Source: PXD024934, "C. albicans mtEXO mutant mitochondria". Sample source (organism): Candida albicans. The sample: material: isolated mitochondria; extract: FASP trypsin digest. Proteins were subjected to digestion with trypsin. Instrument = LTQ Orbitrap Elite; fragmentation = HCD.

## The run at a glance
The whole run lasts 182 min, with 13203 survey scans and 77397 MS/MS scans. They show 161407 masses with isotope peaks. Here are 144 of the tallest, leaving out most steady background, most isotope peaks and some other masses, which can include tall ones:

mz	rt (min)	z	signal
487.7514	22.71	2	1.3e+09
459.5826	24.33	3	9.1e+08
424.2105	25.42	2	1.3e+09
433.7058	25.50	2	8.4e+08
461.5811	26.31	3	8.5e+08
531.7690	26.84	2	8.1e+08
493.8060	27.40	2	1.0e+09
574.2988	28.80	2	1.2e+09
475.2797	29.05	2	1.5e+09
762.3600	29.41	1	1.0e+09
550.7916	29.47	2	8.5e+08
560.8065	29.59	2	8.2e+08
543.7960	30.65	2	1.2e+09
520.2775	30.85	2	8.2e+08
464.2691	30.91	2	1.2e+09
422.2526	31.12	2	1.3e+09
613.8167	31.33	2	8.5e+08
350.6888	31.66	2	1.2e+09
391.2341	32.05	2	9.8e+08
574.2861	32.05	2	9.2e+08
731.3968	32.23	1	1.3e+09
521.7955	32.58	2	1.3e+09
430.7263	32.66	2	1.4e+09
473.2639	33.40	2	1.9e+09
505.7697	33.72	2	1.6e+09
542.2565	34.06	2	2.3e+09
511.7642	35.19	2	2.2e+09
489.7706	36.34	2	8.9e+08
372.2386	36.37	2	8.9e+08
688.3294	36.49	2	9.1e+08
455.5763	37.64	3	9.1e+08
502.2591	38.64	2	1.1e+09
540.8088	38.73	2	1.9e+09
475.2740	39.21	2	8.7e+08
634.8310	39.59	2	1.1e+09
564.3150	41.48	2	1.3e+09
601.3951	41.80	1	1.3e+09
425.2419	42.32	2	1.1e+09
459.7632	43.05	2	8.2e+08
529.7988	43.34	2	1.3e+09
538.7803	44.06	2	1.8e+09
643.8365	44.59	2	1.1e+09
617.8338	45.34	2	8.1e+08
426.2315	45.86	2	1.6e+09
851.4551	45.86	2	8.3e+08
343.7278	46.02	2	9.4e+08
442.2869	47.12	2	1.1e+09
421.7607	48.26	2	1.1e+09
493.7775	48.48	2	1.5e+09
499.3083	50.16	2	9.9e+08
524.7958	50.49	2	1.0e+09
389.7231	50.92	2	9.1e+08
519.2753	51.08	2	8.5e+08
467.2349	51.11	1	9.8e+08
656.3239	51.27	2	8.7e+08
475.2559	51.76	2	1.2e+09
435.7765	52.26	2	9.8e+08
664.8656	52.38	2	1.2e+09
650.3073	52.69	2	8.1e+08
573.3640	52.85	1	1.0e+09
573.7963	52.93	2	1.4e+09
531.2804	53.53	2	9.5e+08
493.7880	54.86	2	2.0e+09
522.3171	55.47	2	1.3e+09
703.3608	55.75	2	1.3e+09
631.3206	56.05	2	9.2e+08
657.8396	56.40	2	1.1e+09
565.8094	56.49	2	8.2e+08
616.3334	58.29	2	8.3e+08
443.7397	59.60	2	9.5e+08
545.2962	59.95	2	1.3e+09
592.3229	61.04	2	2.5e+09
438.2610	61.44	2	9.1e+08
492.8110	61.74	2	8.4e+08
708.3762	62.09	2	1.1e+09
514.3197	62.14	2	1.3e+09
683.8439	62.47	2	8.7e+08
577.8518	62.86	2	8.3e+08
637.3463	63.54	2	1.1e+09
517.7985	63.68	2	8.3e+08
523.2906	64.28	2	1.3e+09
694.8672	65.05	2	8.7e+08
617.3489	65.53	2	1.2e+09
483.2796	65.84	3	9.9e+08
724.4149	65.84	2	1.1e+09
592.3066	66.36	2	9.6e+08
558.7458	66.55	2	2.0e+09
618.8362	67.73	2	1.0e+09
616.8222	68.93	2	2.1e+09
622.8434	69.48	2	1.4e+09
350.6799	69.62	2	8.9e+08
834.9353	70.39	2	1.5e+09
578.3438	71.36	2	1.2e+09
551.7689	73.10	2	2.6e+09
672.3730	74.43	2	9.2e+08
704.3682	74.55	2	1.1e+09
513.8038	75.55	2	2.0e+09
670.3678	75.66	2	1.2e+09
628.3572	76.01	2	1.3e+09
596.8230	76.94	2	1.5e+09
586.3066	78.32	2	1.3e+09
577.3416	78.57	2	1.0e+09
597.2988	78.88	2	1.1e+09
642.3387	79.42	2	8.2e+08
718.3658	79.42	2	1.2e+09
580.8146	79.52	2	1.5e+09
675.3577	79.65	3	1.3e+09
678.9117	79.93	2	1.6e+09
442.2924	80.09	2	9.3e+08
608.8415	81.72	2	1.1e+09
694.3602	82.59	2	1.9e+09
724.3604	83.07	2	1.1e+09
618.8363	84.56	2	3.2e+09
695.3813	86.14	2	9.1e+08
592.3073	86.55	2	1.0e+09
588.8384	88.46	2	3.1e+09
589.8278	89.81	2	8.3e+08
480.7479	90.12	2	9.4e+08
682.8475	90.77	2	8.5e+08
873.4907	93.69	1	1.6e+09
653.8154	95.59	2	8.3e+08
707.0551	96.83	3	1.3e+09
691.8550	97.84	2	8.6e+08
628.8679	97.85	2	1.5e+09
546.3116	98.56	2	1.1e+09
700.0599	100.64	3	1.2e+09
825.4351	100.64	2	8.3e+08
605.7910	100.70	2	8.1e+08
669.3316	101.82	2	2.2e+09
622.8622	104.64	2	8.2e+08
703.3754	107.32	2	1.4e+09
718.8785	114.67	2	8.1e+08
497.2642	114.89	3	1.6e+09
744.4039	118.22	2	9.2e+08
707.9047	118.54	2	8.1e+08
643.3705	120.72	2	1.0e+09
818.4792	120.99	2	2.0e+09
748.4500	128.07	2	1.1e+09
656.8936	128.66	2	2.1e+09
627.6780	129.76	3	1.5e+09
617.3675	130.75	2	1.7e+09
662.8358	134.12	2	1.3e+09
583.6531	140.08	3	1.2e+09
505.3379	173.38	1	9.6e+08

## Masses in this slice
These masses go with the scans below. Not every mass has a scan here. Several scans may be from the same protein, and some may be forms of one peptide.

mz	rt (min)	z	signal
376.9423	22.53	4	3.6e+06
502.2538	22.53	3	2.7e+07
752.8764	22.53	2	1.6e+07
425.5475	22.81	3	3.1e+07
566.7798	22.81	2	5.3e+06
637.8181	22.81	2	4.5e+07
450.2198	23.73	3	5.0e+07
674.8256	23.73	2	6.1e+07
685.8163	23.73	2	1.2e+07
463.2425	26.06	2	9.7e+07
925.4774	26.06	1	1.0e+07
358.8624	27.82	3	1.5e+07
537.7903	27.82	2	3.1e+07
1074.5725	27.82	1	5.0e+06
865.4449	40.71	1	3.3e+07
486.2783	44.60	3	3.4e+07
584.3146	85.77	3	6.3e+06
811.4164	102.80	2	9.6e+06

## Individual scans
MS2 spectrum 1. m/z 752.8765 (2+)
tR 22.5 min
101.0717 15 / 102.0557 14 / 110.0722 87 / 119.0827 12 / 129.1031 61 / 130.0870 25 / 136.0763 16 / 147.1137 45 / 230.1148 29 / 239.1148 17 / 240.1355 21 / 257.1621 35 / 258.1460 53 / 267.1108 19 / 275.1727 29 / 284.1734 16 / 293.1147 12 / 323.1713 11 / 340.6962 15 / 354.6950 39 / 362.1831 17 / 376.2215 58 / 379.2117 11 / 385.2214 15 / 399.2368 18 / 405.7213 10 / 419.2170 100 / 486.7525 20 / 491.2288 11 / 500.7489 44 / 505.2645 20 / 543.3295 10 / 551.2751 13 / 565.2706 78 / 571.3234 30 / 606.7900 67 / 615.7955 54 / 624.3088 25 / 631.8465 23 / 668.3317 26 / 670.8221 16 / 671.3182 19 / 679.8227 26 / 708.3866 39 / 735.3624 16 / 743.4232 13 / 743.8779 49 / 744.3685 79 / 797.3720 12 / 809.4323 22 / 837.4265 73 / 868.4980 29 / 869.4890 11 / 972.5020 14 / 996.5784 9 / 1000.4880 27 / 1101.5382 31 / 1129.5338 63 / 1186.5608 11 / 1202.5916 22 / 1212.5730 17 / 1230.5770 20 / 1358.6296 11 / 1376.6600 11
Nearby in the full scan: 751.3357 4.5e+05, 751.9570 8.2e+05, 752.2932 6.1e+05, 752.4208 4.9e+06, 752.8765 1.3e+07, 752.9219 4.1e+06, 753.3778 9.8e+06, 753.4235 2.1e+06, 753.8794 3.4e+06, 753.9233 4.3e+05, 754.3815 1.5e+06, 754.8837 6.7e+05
Top hit: RLEATHEYETQK
Confidence in the match: very strong
Alternatives: none close
Assignments: 147.1137: y1 +K | 275.1727: y2 +Q | 376.2215: y3 +T | 505.2645: y4 +E | 668.3317: y5 +Y | 797.3720: y6 +E | 399.2368: b3 +RLE | 571.3234: b5 +AT | 708.3866: b6 +H | 354.6950: b6++ | 837.4265: b7 +E | 419.2170: b7++ | 1000.4880: b8 +Y | 500.7489: b8++ | 1129.5338: b9 +E | 565.2706: b9++ | 1230.5770: b10 +T | 615.7955: b10++ | 1358.6296: b11 +Q | 679.8227: b11++ | 129.1031: y1-H2O | 130.0870: y1-NH3 | 257.1621: y2-H2O | 258.1460: y2-NH3 | 1212.5730: b10-H2O | 606.7900: b10-H2O++ | 670.8221: b11-H2O++ | 543.3295: a5 | 809.4323: a7 | 972.5020: a8 | 1101.5382: a9 | 1202.5916: a10 | 743.8779: parent-H2O++ | 744.3685: parent-NH3++ | 230.1148: int. TQ | 239.1148: int. TH | 267.1108: int. HE | 293.1147: int. EY | 101.0717: imm(Q) | 102.0557: imm(E) | 110.0722: imm(H) | 136.0763: imm(Y) | 671.3182: b11-H2O++ iso1

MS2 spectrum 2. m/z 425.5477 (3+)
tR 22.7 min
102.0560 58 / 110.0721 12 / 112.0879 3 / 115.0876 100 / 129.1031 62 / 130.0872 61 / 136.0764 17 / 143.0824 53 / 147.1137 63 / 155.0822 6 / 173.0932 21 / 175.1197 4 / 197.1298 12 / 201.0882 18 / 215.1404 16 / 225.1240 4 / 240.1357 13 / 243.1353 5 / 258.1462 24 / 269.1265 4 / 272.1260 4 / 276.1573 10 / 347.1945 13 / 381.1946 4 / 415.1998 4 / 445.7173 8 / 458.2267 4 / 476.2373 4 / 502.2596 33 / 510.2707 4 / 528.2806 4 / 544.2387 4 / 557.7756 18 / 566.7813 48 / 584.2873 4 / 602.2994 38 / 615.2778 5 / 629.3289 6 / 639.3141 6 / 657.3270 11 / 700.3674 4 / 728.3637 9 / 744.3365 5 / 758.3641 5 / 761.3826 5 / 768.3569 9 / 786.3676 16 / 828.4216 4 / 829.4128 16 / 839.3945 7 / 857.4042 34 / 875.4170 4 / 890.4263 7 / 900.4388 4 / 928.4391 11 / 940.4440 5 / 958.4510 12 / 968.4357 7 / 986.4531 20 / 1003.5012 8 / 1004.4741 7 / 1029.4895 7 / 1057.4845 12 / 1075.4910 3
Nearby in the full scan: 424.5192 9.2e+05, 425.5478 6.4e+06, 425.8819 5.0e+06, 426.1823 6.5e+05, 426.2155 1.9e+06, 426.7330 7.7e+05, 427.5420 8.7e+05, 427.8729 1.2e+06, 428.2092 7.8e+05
Top hit: AAELEREEAEK
Confidence in the match: very strong
Alternatives: none close
Assignments: 147.1137: y1 +K | 276.1573: y2 +E | 347.1945: y3 +A | 476.2373: y4 +E | 761.3826: y6 +RE | 381.1946: y6++ | 890.4263: y7 +E | 445.7173: y7++ | 502.2596: y8++ +L | 566.7813: y9++ +E | 602.2994: y10++ +A | 143.0824: b2 +AA | 272.1260: b3 +E | 928.4391: b8 | 129.1031: y1-H2O | 130.0872: y1-NH3 | 258.1462: y2-H2O | 458.2267: y4-H2O | 557.7756: y9-H2O++ | 115.0876: a2 | 173.0932: int. AE-CO | 201.0882: int. AE | 215.1404: int. EL-CO | 225.1240: int. EL-H2O | 243.1353: int. EL | 528.2806: int. ELER | 544.2387: int. EREE | 102.0560: imm(E) | 112.0879: imm(R-NH3)

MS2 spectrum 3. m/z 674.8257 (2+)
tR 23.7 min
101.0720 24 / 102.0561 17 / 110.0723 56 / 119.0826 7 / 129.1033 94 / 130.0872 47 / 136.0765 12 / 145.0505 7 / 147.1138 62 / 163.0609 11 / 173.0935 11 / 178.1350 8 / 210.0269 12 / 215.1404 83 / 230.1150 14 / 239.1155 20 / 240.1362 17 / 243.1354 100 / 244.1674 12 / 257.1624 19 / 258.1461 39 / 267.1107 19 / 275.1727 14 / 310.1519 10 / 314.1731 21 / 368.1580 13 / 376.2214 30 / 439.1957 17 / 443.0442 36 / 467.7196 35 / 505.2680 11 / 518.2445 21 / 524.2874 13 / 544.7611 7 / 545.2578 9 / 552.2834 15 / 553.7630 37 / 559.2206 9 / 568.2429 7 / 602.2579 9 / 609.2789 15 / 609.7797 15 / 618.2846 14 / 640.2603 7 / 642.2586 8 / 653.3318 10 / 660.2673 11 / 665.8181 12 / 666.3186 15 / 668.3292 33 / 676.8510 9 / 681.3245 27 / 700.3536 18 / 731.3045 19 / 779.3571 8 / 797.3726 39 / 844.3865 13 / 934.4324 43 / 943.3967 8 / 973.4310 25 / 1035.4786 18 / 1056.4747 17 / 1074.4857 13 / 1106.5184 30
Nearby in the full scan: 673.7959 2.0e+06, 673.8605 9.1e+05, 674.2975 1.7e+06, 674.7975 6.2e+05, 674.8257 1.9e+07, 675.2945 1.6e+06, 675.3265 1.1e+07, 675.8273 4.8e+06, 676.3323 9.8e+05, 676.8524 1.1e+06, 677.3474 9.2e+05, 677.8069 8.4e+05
Relative to scan 1, the neutral mass is about 156.10 Da lighter. Shared peaks include scan 1's y1, y2, y3, y4, y5 and y6. Moved by the same mass: scan 1's b3 to 243.1354 (b2 here), b6 to 552.2834 (b5 here), b7 to 681.3245 (b6 here), b8 to 844.3865 (b7 here), b9 to 973.4310 (b8 here).
Top hit: LEATHEYETQK
Confidence in the match: very strong
Alternatives: none close
Assignments: 147.1138: y1 +K | 275.1727: y2 +Q | 376.2214: y3 +T | 505.2680: y4 +E | 668.3292: y5 +Y | 797.3726: y6 +E | 934.4324: y7 +H | 467.7196: y7++ | 1035.4786: y8 +T | 518.2445: y8++ | 1106.5184: y9 +A | 553.7630: y9++ | 618.2846: y10++ +E | 243.1354: b2 +LE | 314.1731: b3 +A | 552.2834: b5 +TH | 681.3245: b6 +E | 844.3865: b7 +Y | 973.4310: b8 +E | 1074.4857: b9 +T | 129.1033: y1-H2O | 130.0872: y1-NH3 | 257.1624: y2-H2O | 258.1461: y2-NH3 | 779.3571: y6-H2O | 544.7611: y9-H2O++ | 609.2789: y10-H2O++ | 1056.4747: b9-H2O | 215.1404: a2 | 524.2874: a5 | 653.3318: a6 | 665.8181: parent-H2O++ | 666.3186: parent-NH3++ | 173.0935: int. AT | 230.1150: int. TQ | 239.1155: int. TH | 267.1107: int. HE | 310.1519: int. ATH | 368.1580: int. THE | 439.1957: int. EATH | 559.2206: int. HEYE | 101.0720: imm(Q) | 102.0561: imm(E) | 110.0723: imm(H) | 136.0765: imm(Y) | 545.2578: y9-H2O++ iso1 | 609.7797: y10-H2O++ iso1

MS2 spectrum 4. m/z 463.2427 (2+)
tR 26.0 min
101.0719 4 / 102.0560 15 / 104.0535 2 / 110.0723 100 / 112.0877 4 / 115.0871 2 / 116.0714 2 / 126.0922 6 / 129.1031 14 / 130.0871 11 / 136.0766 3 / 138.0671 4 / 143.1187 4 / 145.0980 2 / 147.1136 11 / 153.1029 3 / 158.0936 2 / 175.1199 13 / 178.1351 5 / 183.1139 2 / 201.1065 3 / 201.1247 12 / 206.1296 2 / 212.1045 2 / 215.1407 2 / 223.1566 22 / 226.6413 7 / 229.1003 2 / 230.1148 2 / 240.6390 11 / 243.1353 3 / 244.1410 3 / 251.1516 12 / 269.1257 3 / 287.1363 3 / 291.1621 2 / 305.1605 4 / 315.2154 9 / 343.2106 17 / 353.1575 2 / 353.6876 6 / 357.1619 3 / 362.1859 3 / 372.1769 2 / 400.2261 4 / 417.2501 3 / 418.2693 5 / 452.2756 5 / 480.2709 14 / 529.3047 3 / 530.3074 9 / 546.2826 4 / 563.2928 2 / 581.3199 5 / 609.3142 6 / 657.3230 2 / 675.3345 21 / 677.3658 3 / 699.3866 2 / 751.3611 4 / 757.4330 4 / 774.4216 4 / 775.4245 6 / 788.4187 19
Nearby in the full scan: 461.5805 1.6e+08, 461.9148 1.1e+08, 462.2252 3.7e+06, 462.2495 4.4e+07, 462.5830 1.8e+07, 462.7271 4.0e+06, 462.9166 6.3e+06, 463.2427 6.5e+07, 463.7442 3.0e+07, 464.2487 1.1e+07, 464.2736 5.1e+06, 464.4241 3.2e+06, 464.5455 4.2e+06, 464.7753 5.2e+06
Top hit: HLEELER
Confidence in the match: very strong
Alternatives: none close
Assignments: 175.1199: y1 +R | 417.2501: y3 +LE | 675.3345: y5 +EE | 788.4187: y6 +L | 251.1516: b2 +HL | 751.3611: b6 | 158.0936: y1-NH3 | 287.1363: y2-NH3 | 657.3230: y5-H2O | 362.1859: b3-H2O | 223.1566: a2 | 215.1407: int. LE-CO | 243.1353: int. LE | 372.1769: int. LEE | 102.0560: imm(E) | 110.0723: imm(H) | 112.0877: imm(R-NH3)

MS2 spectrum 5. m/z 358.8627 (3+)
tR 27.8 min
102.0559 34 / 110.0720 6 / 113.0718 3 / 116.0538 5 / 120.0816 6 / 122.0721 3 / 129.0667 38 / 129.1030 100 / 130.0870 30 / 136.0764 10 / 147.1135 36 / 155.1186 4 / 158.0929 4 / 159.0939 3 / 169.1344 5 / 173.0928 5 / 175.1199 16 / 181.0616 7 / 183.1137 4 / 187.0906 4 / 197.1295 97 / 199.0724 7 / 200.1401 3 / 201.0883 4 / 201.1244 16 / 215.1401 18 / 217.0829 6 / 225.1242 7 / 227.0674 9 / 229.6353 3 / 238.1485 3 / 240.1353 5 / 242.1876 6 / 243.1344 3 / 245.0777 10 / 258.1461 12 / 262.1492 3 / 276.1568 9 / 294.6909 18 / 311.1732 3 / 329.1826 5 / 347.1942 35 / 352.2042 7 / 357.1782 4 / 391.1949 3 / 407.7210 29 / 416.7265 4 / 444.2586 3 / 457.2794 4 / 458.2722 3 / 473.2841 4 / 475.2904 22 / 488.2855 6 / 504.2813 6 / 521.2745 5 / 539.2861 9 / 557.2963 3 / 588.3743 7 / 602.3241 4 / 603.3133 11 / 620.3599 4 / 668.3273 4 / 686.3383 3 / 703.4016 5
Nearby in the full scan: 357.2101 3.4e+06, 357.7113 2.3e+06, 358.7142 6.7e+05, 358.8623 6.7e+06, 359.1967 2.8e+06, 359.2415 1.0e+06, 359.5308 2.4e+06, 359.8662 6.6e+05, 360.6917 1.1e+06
Top hit: EIEDLKAEK
Confidence in the match: very strong
Alternatives: none close
Assignments: 147.1135: y1 +K | 276.1568: y2 +E | 347.1942: y3 +A | 475.2904: y4 +K | 238.1485: y4++ | 588.3743: y5 +L | 294.6909: y5++ | 703.4016: y6 +D | 352.2042: y6++ | 416.7265: y7++ +E | 243.1344: b2 +EI | 129.1030: y1-H2O | 130.0870: y1-NH3 | 258.1461: y2-H2O | 329.1826: y3-H2O | 457.2794: y4-H2O | 229.6353: y4-NH3++ | 407.7210: y7-H2O++ | 225.1242: b2-H2O | 102.0559: a1 | 215.1401: a2

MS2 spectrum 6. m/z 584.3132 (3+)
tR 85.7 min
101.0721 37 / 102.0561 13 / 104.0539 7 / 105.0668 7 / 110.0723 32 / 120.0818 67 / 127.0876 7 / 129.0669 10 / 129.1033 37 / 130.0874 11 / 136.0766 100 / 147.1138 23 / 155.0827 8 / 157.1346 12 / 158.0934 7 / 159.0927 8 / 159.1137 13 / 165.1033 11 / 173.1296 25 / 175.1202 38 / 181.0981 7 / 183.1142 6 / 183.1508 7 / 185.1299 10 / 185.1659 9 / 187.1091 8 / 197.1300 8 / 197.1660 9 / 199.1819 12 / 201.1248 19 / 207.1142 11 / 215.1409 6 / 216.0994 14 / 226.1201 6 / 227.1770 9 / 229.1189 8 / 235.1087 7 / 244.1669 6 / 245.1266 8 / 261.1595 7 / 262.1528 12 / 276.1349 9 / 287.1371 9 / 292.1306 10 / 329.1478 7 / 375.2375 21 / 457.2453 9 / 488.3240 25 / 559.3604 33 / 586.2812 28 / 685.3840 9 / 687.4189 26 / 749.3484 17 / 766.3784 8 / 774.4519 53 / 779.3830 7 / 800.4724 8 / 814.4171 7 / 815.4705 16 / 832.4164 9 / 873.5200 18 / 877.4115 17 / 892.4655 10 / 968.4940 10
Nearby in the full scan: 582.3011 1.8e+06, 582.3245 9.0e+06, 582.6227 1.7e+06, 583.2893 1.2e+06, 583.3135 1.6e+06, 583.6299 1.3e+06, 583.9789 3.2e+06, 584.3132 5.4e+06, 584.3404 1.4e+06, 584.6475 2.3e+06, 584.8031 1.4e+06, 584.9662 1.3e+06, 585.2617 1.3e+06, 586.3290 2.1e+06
Top hit: KNDVEYQVSQAILSR picked at isotope +1
Confidence in the match: very strong
Alternatives: none close
Assignments: 175.1202: y1 +R | 262.1528: y2 +S | 375.2375: y3 +L | 488.3240: y4 +I | 559.3604: y5 +A | 687.4189: y6 +Q | 774.4519: y7 +S | 873.5200: y8 +V | 457.2453: b4 | 586.2812: b5 +E | 749.3484: b6 +Y | 877.4115: b7 +Q | 158.0934: y1-NH3 | 245.1266: y2-NH3 | 226.1201: b2-NH3 | 157.1346: int. AI-CO | 159.1137: int. VS-CO | 173.1296: int. LS-CO | 183.1142: int. LS-H2O | 185.1299: int. AI | 187.1091: int. VS | 199.1819: int. IL-CO | 201.1248: int. LS | 216.0994: int. SQ | 227.1770: int. IL | 229.1189: int. VE | 287.1371: int. SQA | 292.1306: int. YQ | 329.1478: int. NDV | 101.0721: imm(Q) | 102.0561: imm(E) | 136.0766: imm(Y)

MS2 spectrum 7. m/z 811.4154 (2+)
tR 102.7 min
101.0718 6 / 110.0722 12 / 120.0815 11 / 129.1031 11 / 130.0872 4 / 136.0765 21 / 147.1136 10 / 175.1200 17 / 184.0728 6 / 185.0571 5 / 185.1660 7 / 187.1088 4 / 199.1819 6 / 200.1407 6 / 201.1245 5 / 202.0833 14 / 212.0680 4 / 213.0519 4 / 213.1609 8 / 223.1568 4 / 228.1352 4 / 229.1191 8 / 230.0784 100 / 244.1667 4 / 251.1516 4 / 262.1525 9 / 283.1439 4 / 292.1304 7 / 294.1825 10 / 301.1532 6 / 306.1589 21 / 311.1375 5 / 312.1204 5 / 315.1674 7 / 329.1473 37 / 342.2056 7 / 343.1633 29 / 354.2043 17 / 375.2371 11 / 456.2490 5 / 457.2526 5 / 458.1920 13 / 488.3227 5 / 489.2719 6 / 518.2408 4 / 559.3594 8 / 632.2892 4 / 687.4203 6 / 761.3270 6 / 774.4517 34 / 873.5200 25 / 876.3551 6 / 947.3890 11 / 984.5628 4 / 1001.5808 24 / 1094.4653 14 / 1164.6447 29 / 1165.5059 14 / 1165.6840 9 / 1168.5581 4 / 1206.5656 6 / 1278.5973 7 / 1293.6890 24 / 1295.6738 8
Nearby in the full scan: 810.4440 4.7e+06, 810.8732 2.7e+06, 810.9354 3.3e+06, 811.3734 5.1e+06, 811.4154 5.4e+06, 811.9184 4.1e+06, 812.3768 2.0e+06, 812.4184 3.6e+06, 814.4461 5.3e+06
Top hit: NDVEYQVSQAILSR
Confidence in the match: very strong
Alternatives: none close
Assignments: 175.1200: y1 +R | 262.1525: y2 +S | 375.2371: y3 +L | 488.3227: y4 +I | 559.3594: y5 +A | 687.4203: y6 +Q | 774.4517: y7 +S | 873.5200: y8 +V | 1001.5808: y9 +Q | 1164.6447: y10 +Y | 1293.6890: y11 +E | 230.0784: b2 +ND | 329.1473: b3 +V | 458.1920: b4 +E | 212.0680: b2-H2O | 213.0519: b2-NH3 | 311.1375: b3-H2O | 312.1204: b3-NH3 | 202.0833: a2 | 301.1532: a3 | 187.1088: int. VS | 200.1407: int. QV-CO | 201.1245: int. LS | 228.1352: int. QV | 229.1191: int. VE | 292.1304: int. YQ | 315.1674: int. QVS | 101.0718: imm(Q) | 136.0765: imm(Y)
Probably co-isolated: DNLIAFADENPDMR (2+, m/z 810.87): 306.1589: y2 | 343.1633: b3 | 456.2490: b4 | 518.2408: y4 | 632.2892: y5 | 761.3270: y6 | 876.3551: y7 | 947.3890: y8 | 1094.4653: y9 | 1165.5059: y10

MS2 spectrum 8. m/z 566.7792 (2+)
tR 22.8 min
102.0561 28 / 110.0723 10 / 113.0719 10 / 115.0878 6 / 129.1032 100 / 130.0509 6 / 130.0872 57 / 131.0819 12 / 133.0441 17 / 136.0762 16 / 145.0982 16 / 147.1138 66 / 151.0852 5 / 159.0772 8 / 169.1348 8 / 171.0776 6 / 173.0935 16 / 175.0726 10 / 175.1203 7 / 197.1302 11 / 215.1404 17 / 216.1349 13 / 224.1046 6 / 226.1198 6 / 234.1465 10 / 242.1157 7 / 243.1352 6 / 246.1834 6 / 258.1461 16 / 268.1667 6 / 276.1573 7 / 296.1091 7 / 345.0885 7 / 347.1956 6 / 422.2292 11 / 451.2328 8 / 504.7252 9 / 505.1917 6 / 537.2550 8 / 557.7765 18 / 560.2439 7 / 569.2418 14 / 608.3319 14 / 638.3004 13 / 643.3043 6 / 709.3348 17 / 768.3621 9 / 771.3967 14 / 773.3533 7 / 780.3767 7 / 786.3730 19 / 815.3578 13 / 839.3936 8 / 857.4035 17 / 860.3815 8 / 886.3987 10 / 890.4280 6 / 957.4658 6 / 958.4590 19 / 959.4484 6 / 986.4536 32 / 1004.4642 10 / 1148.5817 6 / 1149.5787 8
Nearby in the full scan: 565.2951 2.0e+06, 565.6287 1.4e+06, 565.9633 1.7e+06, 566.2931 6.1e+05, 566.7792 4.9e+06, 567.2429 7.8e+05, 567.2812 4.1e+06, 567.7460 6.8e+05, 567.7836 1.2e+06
Against scan 2, this peptide measures about 142.08 Da lighter. The two peak together, so the shorter may have broken off the longer in the ion source. The peaks in common include that scan's y1, y2, y3 and y7. Moved by the same mass: that scan's b8 to 786.3730 (b6 here).
Top hit: ELEREEAEK
Confidence in the match: very strong
Alternatives: none close
Assignments: 147.1138: y1 +K | 276.1573: y2 +E | 347.1956: y3 +A | 890.4280: y7 | 243.1352: b2 +EL | 786.3730: b6 | 857.4035: b7 +A | 986.4536: b8 +E | 129.1032: y1-H2O | 130.0872: y1-NH3 | 258.1461: y2-H2O | 768.3621: b6-H2O | 839.3936: b7-H2O | 102.0561: a1 | 215.1404: a2 | 958.4590: a8 | 557.7765: parent-H2O++

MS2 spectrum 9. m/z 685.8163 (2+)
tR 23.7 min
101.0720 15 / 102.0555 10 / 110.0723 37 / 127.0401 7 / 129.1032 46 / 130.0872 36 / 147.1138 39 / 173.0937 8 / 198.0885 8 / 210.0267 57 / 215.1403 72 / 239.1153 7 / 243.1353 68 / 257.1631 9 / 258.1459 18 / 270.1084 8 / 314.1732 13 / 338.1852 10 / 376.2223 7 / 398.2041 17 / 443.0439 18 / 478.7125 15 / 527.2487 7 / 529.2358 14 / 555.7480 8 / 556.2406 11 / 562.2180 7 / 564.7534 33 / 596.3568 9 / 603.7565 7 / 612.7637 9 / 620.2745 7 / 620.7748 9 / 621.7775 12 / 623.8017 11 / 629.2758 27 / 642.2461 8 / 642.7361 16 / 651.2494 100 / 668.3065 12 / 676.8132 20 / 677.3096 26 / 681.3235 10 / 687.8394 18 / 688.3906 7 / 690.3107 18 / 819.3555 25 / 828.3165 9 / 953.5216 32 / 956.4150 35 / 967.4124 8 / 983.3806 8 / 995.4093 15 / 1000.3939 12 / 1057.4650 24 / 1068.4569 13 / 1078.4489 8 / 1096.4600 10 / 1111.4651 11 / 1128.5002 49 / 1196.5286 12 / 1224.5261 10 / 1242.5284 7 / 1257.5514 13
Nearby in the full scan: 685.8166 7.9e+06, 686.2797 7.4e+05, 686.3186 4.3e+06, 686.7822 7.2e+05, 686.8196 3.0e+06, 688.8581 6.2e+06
Against scan 3, this peptide measures about 21.98 Da heavier. The peaks in common include scan 3's b2, b3, b6, y1 and y3. Moved by the same mass: scan 3's b8 to 995.4093, b9 to 1096.4600, y4 to 527.2487, y5 to 690.3107, y6 to 819.3555.
Top hit: LEATHEYETQK + a sodium ion in place of a proton (+21.982 Da) (site open)
Confidence in the match: strong
Alternatives: none close
Assignments: 147.1138: y1 +K | 376.2223: y3 +TQ | 527.2487: y4 +E(+21.98) | 690.3107: y5 +Y | 819.3555: y6 +E | 956.4150: y7 +H | 478.7125: y7++ | 1057.4650: y8 +T | 529.2358: y8++ | 1128.5002: y9 +A | 564.7534: y9++ | 1257.5514: y10 +E | 629.2758: y10++ | 243.1353: b2 +LE | 314.1732: b3 +A | 681.3235: b6 +THE | 995.4093: b8 +YE(+21.98) | 1096.4600: b9 +T | 1224.5261: b10 +Q | 612.7637: b10++ | 129.1032: y1-H2O | 130.0872: y1-NH3 | 257.1631: y2-H2O | 258.1459: y2-NH3 | 1111.4651: y9-NH3 | 555.7480: y9-H2O++ | 556.2406: y9-NH3++ | 620.2745: y10-H2O++ | 1078.4489: b9-H2O | 603.7565: b10-H2O++ | 215.1403: a2 | 1196.5286: a10 | 676.8132: parent-H2O++ | 677.3096: parent-NH3++ | 173.0937: int. AT | 239.1153: int. TH | 101.0720: imm(Q) | 102.0555: imm(E) | 110.0723: imm(H) | 620.7748: y10-H2O++ iso1

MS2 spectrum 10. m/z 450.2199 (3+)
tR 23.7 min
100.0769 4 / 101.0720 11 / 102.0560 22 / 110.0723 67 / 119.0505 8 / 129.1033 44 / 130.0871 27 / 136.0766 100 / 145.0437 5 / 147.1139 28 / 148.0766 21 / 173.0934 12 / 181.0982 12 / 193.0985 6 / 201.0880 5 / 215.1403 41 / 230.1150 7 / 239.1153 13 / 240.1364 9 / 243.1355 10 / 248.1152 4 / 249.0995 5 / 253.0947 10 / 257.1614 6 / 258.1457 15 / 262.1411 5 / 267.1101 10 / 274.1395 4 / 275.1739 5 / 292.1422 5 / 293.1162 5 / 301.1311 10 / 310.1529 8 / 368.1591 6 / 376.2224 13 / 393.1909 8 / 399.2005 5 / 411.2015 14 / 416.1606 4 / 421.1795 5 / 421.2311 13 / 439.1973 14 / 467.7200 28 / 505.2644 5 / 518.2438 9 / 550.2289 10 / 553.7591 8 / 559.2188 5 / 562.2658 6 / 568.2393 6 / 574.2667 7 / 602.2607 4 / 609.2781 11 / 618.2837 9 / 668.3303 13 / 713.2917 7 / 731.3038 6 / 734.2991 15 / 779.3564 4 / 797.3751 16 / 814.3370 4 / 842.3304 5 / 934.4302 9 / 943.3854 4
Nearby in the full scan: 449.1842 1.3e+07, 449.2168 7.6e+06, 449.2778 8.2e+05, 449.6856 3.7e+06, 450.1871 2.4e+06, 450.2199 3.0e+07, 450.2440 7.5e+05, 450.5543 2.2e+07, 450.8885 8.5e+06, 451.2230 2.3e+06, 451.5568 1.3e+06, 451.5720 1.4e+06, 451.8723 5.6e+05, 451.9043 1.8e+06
The same neutral mass as scan 3, at another charge and at about the same time. The peaks in common include scan 3's y4, y5, y6, y7, y7++, y8++, y9++ and y10++.
Top hit: LEATHEYETQK
Confidence in the match: very strong
Alternatives: none close
Assignments: 147.1139: y1 +K | 275.1739: y2 +Q | 376.2224: y3 +T | 505.2644: y4 +E | 668.3303: y5 +Y | 797.3751: y6 +E | 934.4302: y7 +H | 467.7200: y7++ | 518.2438: y8++ +T | 553.7591: y9++ +A | 618.2837: y10++ +E | 243.1355: b2 +LE | 129.1033: y1-H2O | 130.0871: y1-NH3 | 257.1614: y2-H2O | 258.1457: y2-NH3 | 779.3564: y6-H2O | 609.2781: y10-H2O++ | 215.1403: a2 | 173.0934: int. AT | 201.0880: int. EA | 230.1150: int. TQ | 239.1153: int. TH | 249.0995: int. HE-H2O | 267.1101: int. HE | 292.1422: int. ATH-H2O | 293.1162: int. EY | 310.1529: int. ATH | 368.1591: int. THE | 439.1973: int. EATH | 559.2188: int. HEYE | 101.0720: imm(Q) | 102.0560: imm(E) | 110.0723: imm(H) | 136.0766: imm(Y)

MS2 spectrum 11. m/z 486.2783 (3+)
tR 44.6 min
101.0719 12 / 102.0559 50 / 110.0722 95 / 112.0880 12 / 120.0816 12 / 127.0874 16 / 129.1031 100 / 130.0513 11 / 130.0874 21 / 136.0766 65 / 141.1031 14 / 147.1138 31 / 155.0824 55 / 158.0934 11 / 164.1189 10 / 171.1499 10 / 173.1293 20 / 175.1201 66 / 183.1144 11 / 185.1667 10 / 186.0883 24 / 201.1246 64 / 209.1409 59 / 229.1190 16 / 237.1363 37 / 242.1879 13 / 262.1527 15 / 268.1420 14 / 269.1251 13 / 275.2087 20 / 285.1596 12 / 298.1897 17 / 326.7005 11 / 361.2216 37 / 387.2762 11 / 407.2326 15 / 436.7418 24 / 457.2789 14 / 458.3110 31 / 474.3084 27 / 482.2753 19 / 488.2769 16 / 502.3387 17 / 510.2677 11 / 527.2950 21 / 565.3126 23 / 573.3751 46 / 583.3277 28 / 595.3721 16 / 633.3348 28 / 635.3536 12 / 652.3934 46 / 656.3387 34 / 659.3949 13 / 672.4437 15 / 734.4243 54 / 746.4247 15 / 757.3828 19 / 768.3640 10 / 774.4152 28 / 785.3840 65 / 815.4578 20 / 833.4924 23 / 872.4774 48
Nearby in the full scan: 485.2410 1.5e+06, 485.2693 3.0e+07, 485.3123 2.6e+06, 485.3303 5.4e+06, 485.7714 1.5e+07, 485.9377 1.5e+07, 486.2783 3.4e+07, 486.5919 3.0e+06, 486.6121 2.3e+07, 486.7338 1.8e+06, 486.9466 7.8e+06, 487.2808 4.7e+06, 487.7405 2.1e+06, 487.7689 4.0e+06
Top hit: QRLEEEVANLKK
Confidence in the match: very strong
Alternatives: none close
Assignments: 147.1138: y1 +K | 275.2087: y2 +K | 502.3387: y4 +NL | 573.3751: y5 +A | 672.4437: y6 +V | 527.2950: b4 | 656.3387: b5 +E | 785.3840: b6 +E | 129.1031: y1-H2O | 130.0874: y1-NH3 | 268.1420: b2-NH3 | 510.2677: b4-NH3 | 768.3640: b6-NH3 | 101.0719: a1 | 757.3828: a6 | 102.0559: imm(E) | 112.0880: imm(R-NH3)

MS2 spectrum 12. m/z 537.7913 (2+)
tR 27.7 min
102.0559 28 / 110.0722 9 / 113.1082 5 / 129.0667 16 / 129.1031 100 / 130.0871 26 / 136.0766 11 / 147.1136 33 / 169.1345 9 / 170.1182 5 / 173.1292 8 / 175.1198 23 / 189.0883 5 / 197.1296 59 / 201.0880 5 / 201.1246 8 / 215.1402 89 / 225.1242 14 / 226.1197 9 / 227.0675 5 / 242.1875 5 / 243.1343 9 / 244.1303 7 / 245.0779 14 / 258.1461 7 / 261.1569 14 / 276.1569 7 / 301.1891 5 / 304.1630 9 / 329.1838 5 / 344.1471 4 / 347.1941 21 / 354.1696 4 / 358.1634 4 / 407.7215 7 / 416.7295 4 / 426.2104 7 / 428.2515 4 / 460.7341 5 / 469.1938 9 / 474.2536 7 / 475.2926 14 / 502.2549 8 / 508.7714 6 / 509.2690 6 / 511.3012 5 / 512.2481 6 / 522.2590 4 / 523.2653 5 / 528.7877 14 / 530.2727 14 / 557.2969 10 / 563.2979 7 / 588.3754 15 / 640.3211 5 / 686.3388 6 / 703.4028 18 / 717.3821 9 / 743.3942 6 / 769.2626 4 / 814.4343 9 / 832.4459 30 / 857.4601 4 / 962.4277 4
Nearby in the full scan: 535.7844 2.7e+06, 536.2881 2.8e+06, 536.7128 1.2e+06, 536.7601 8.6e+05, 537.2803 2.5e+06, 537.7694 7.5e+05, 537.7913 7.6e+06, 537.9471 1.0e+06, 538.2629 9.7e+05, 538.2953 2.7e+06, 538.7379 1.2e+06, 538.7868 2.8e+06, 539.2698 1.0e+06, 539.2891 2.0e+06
Same neutral mass as scan 5, in a different charge state and at about the same time. Shared peaks include that scan's b2, y1, y2, y3, y4, y5, y6 and y7++.
Top hit: EIEDLKAEK
Confidence in the match: very strong
Alternatives: none close
Assignments: 147.1136: y1 +K | 276.1569: y2 +E | 347.1941: y3 +A | 475.2926: y4 +K | 588.3754: y5 +L | 703.4028: y6 +D | 832.4459: y7 +E | 416.7295: y7++ | 243.1343: b2 +EI | 129.1031: y1-H2O | 130.0871: y1-NH3 | 258.1461: y2-H2O | 329.1838: y3-H2O | 814.4343: y7-H2O | 407.7215: y7-H2O++ | 225.1242: b2-H2O | 354.1696: b3-H2O | 469.1938: b4-H2O | 102.0559: a1 | 215.1402: a2 | 528.7877: parent-H2O++ | 201.0880: int. AE | 227.0675: int. ED-H2O | 242.1875: int. LK | 245.0779: int. ED | 358.1634: int. IED | 428.2515: int. DLKA

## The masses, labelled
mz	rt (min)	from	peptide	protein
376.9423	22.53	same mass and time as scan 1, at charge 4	RLEATHEYETQK	KER1
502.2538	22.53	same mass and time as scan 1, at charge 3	RLEATHEYETQK	KER1
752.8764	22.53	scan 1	RLEATHEYETQK	KER1
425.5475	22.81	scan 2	AAELEREEAEK	KER1
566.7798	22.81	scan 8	ELEREEAEK	KER1
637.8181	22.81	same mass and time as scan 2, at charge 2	AAELEREEAEK	KER1
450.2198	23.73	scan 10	LEATHEYETQK	KER1
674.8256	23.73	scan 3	LEATHEYETQK	KER1
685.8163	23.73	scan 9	LEATHEYETQK + a sodium ion in place of a proton (+21.982 Da) (site open)	KER1
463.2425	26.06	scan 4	HLEELER	KER1
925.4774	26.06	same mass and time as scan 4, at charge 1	HLEELER	KER1
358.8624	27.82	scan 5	EIEDLKAEK	KER1
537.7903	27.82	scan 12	EIEDLKAEK	KER1
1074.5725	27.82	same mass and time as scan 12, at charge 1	EIEDLKAEK	KER1
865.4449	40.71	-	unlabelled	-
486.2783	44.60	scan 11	QRLEEEVANLKK	KER1
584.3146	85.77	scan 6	KNDVEYQVSQAILSR picked at isotope +1	KER1
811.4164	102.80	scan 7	NDVEYQVSQAILSR	KER1

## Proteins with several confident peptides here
- Scans 1, 2, 3, 4, 5, 6, 7, 8, 9, 10, 11 and 12: 9 peptides of Slk19p (KER1, Q5ADT0). These scans cover residues 594-612, 682-696, 731-739, 742-752 and 787-798 of its 1197 residues.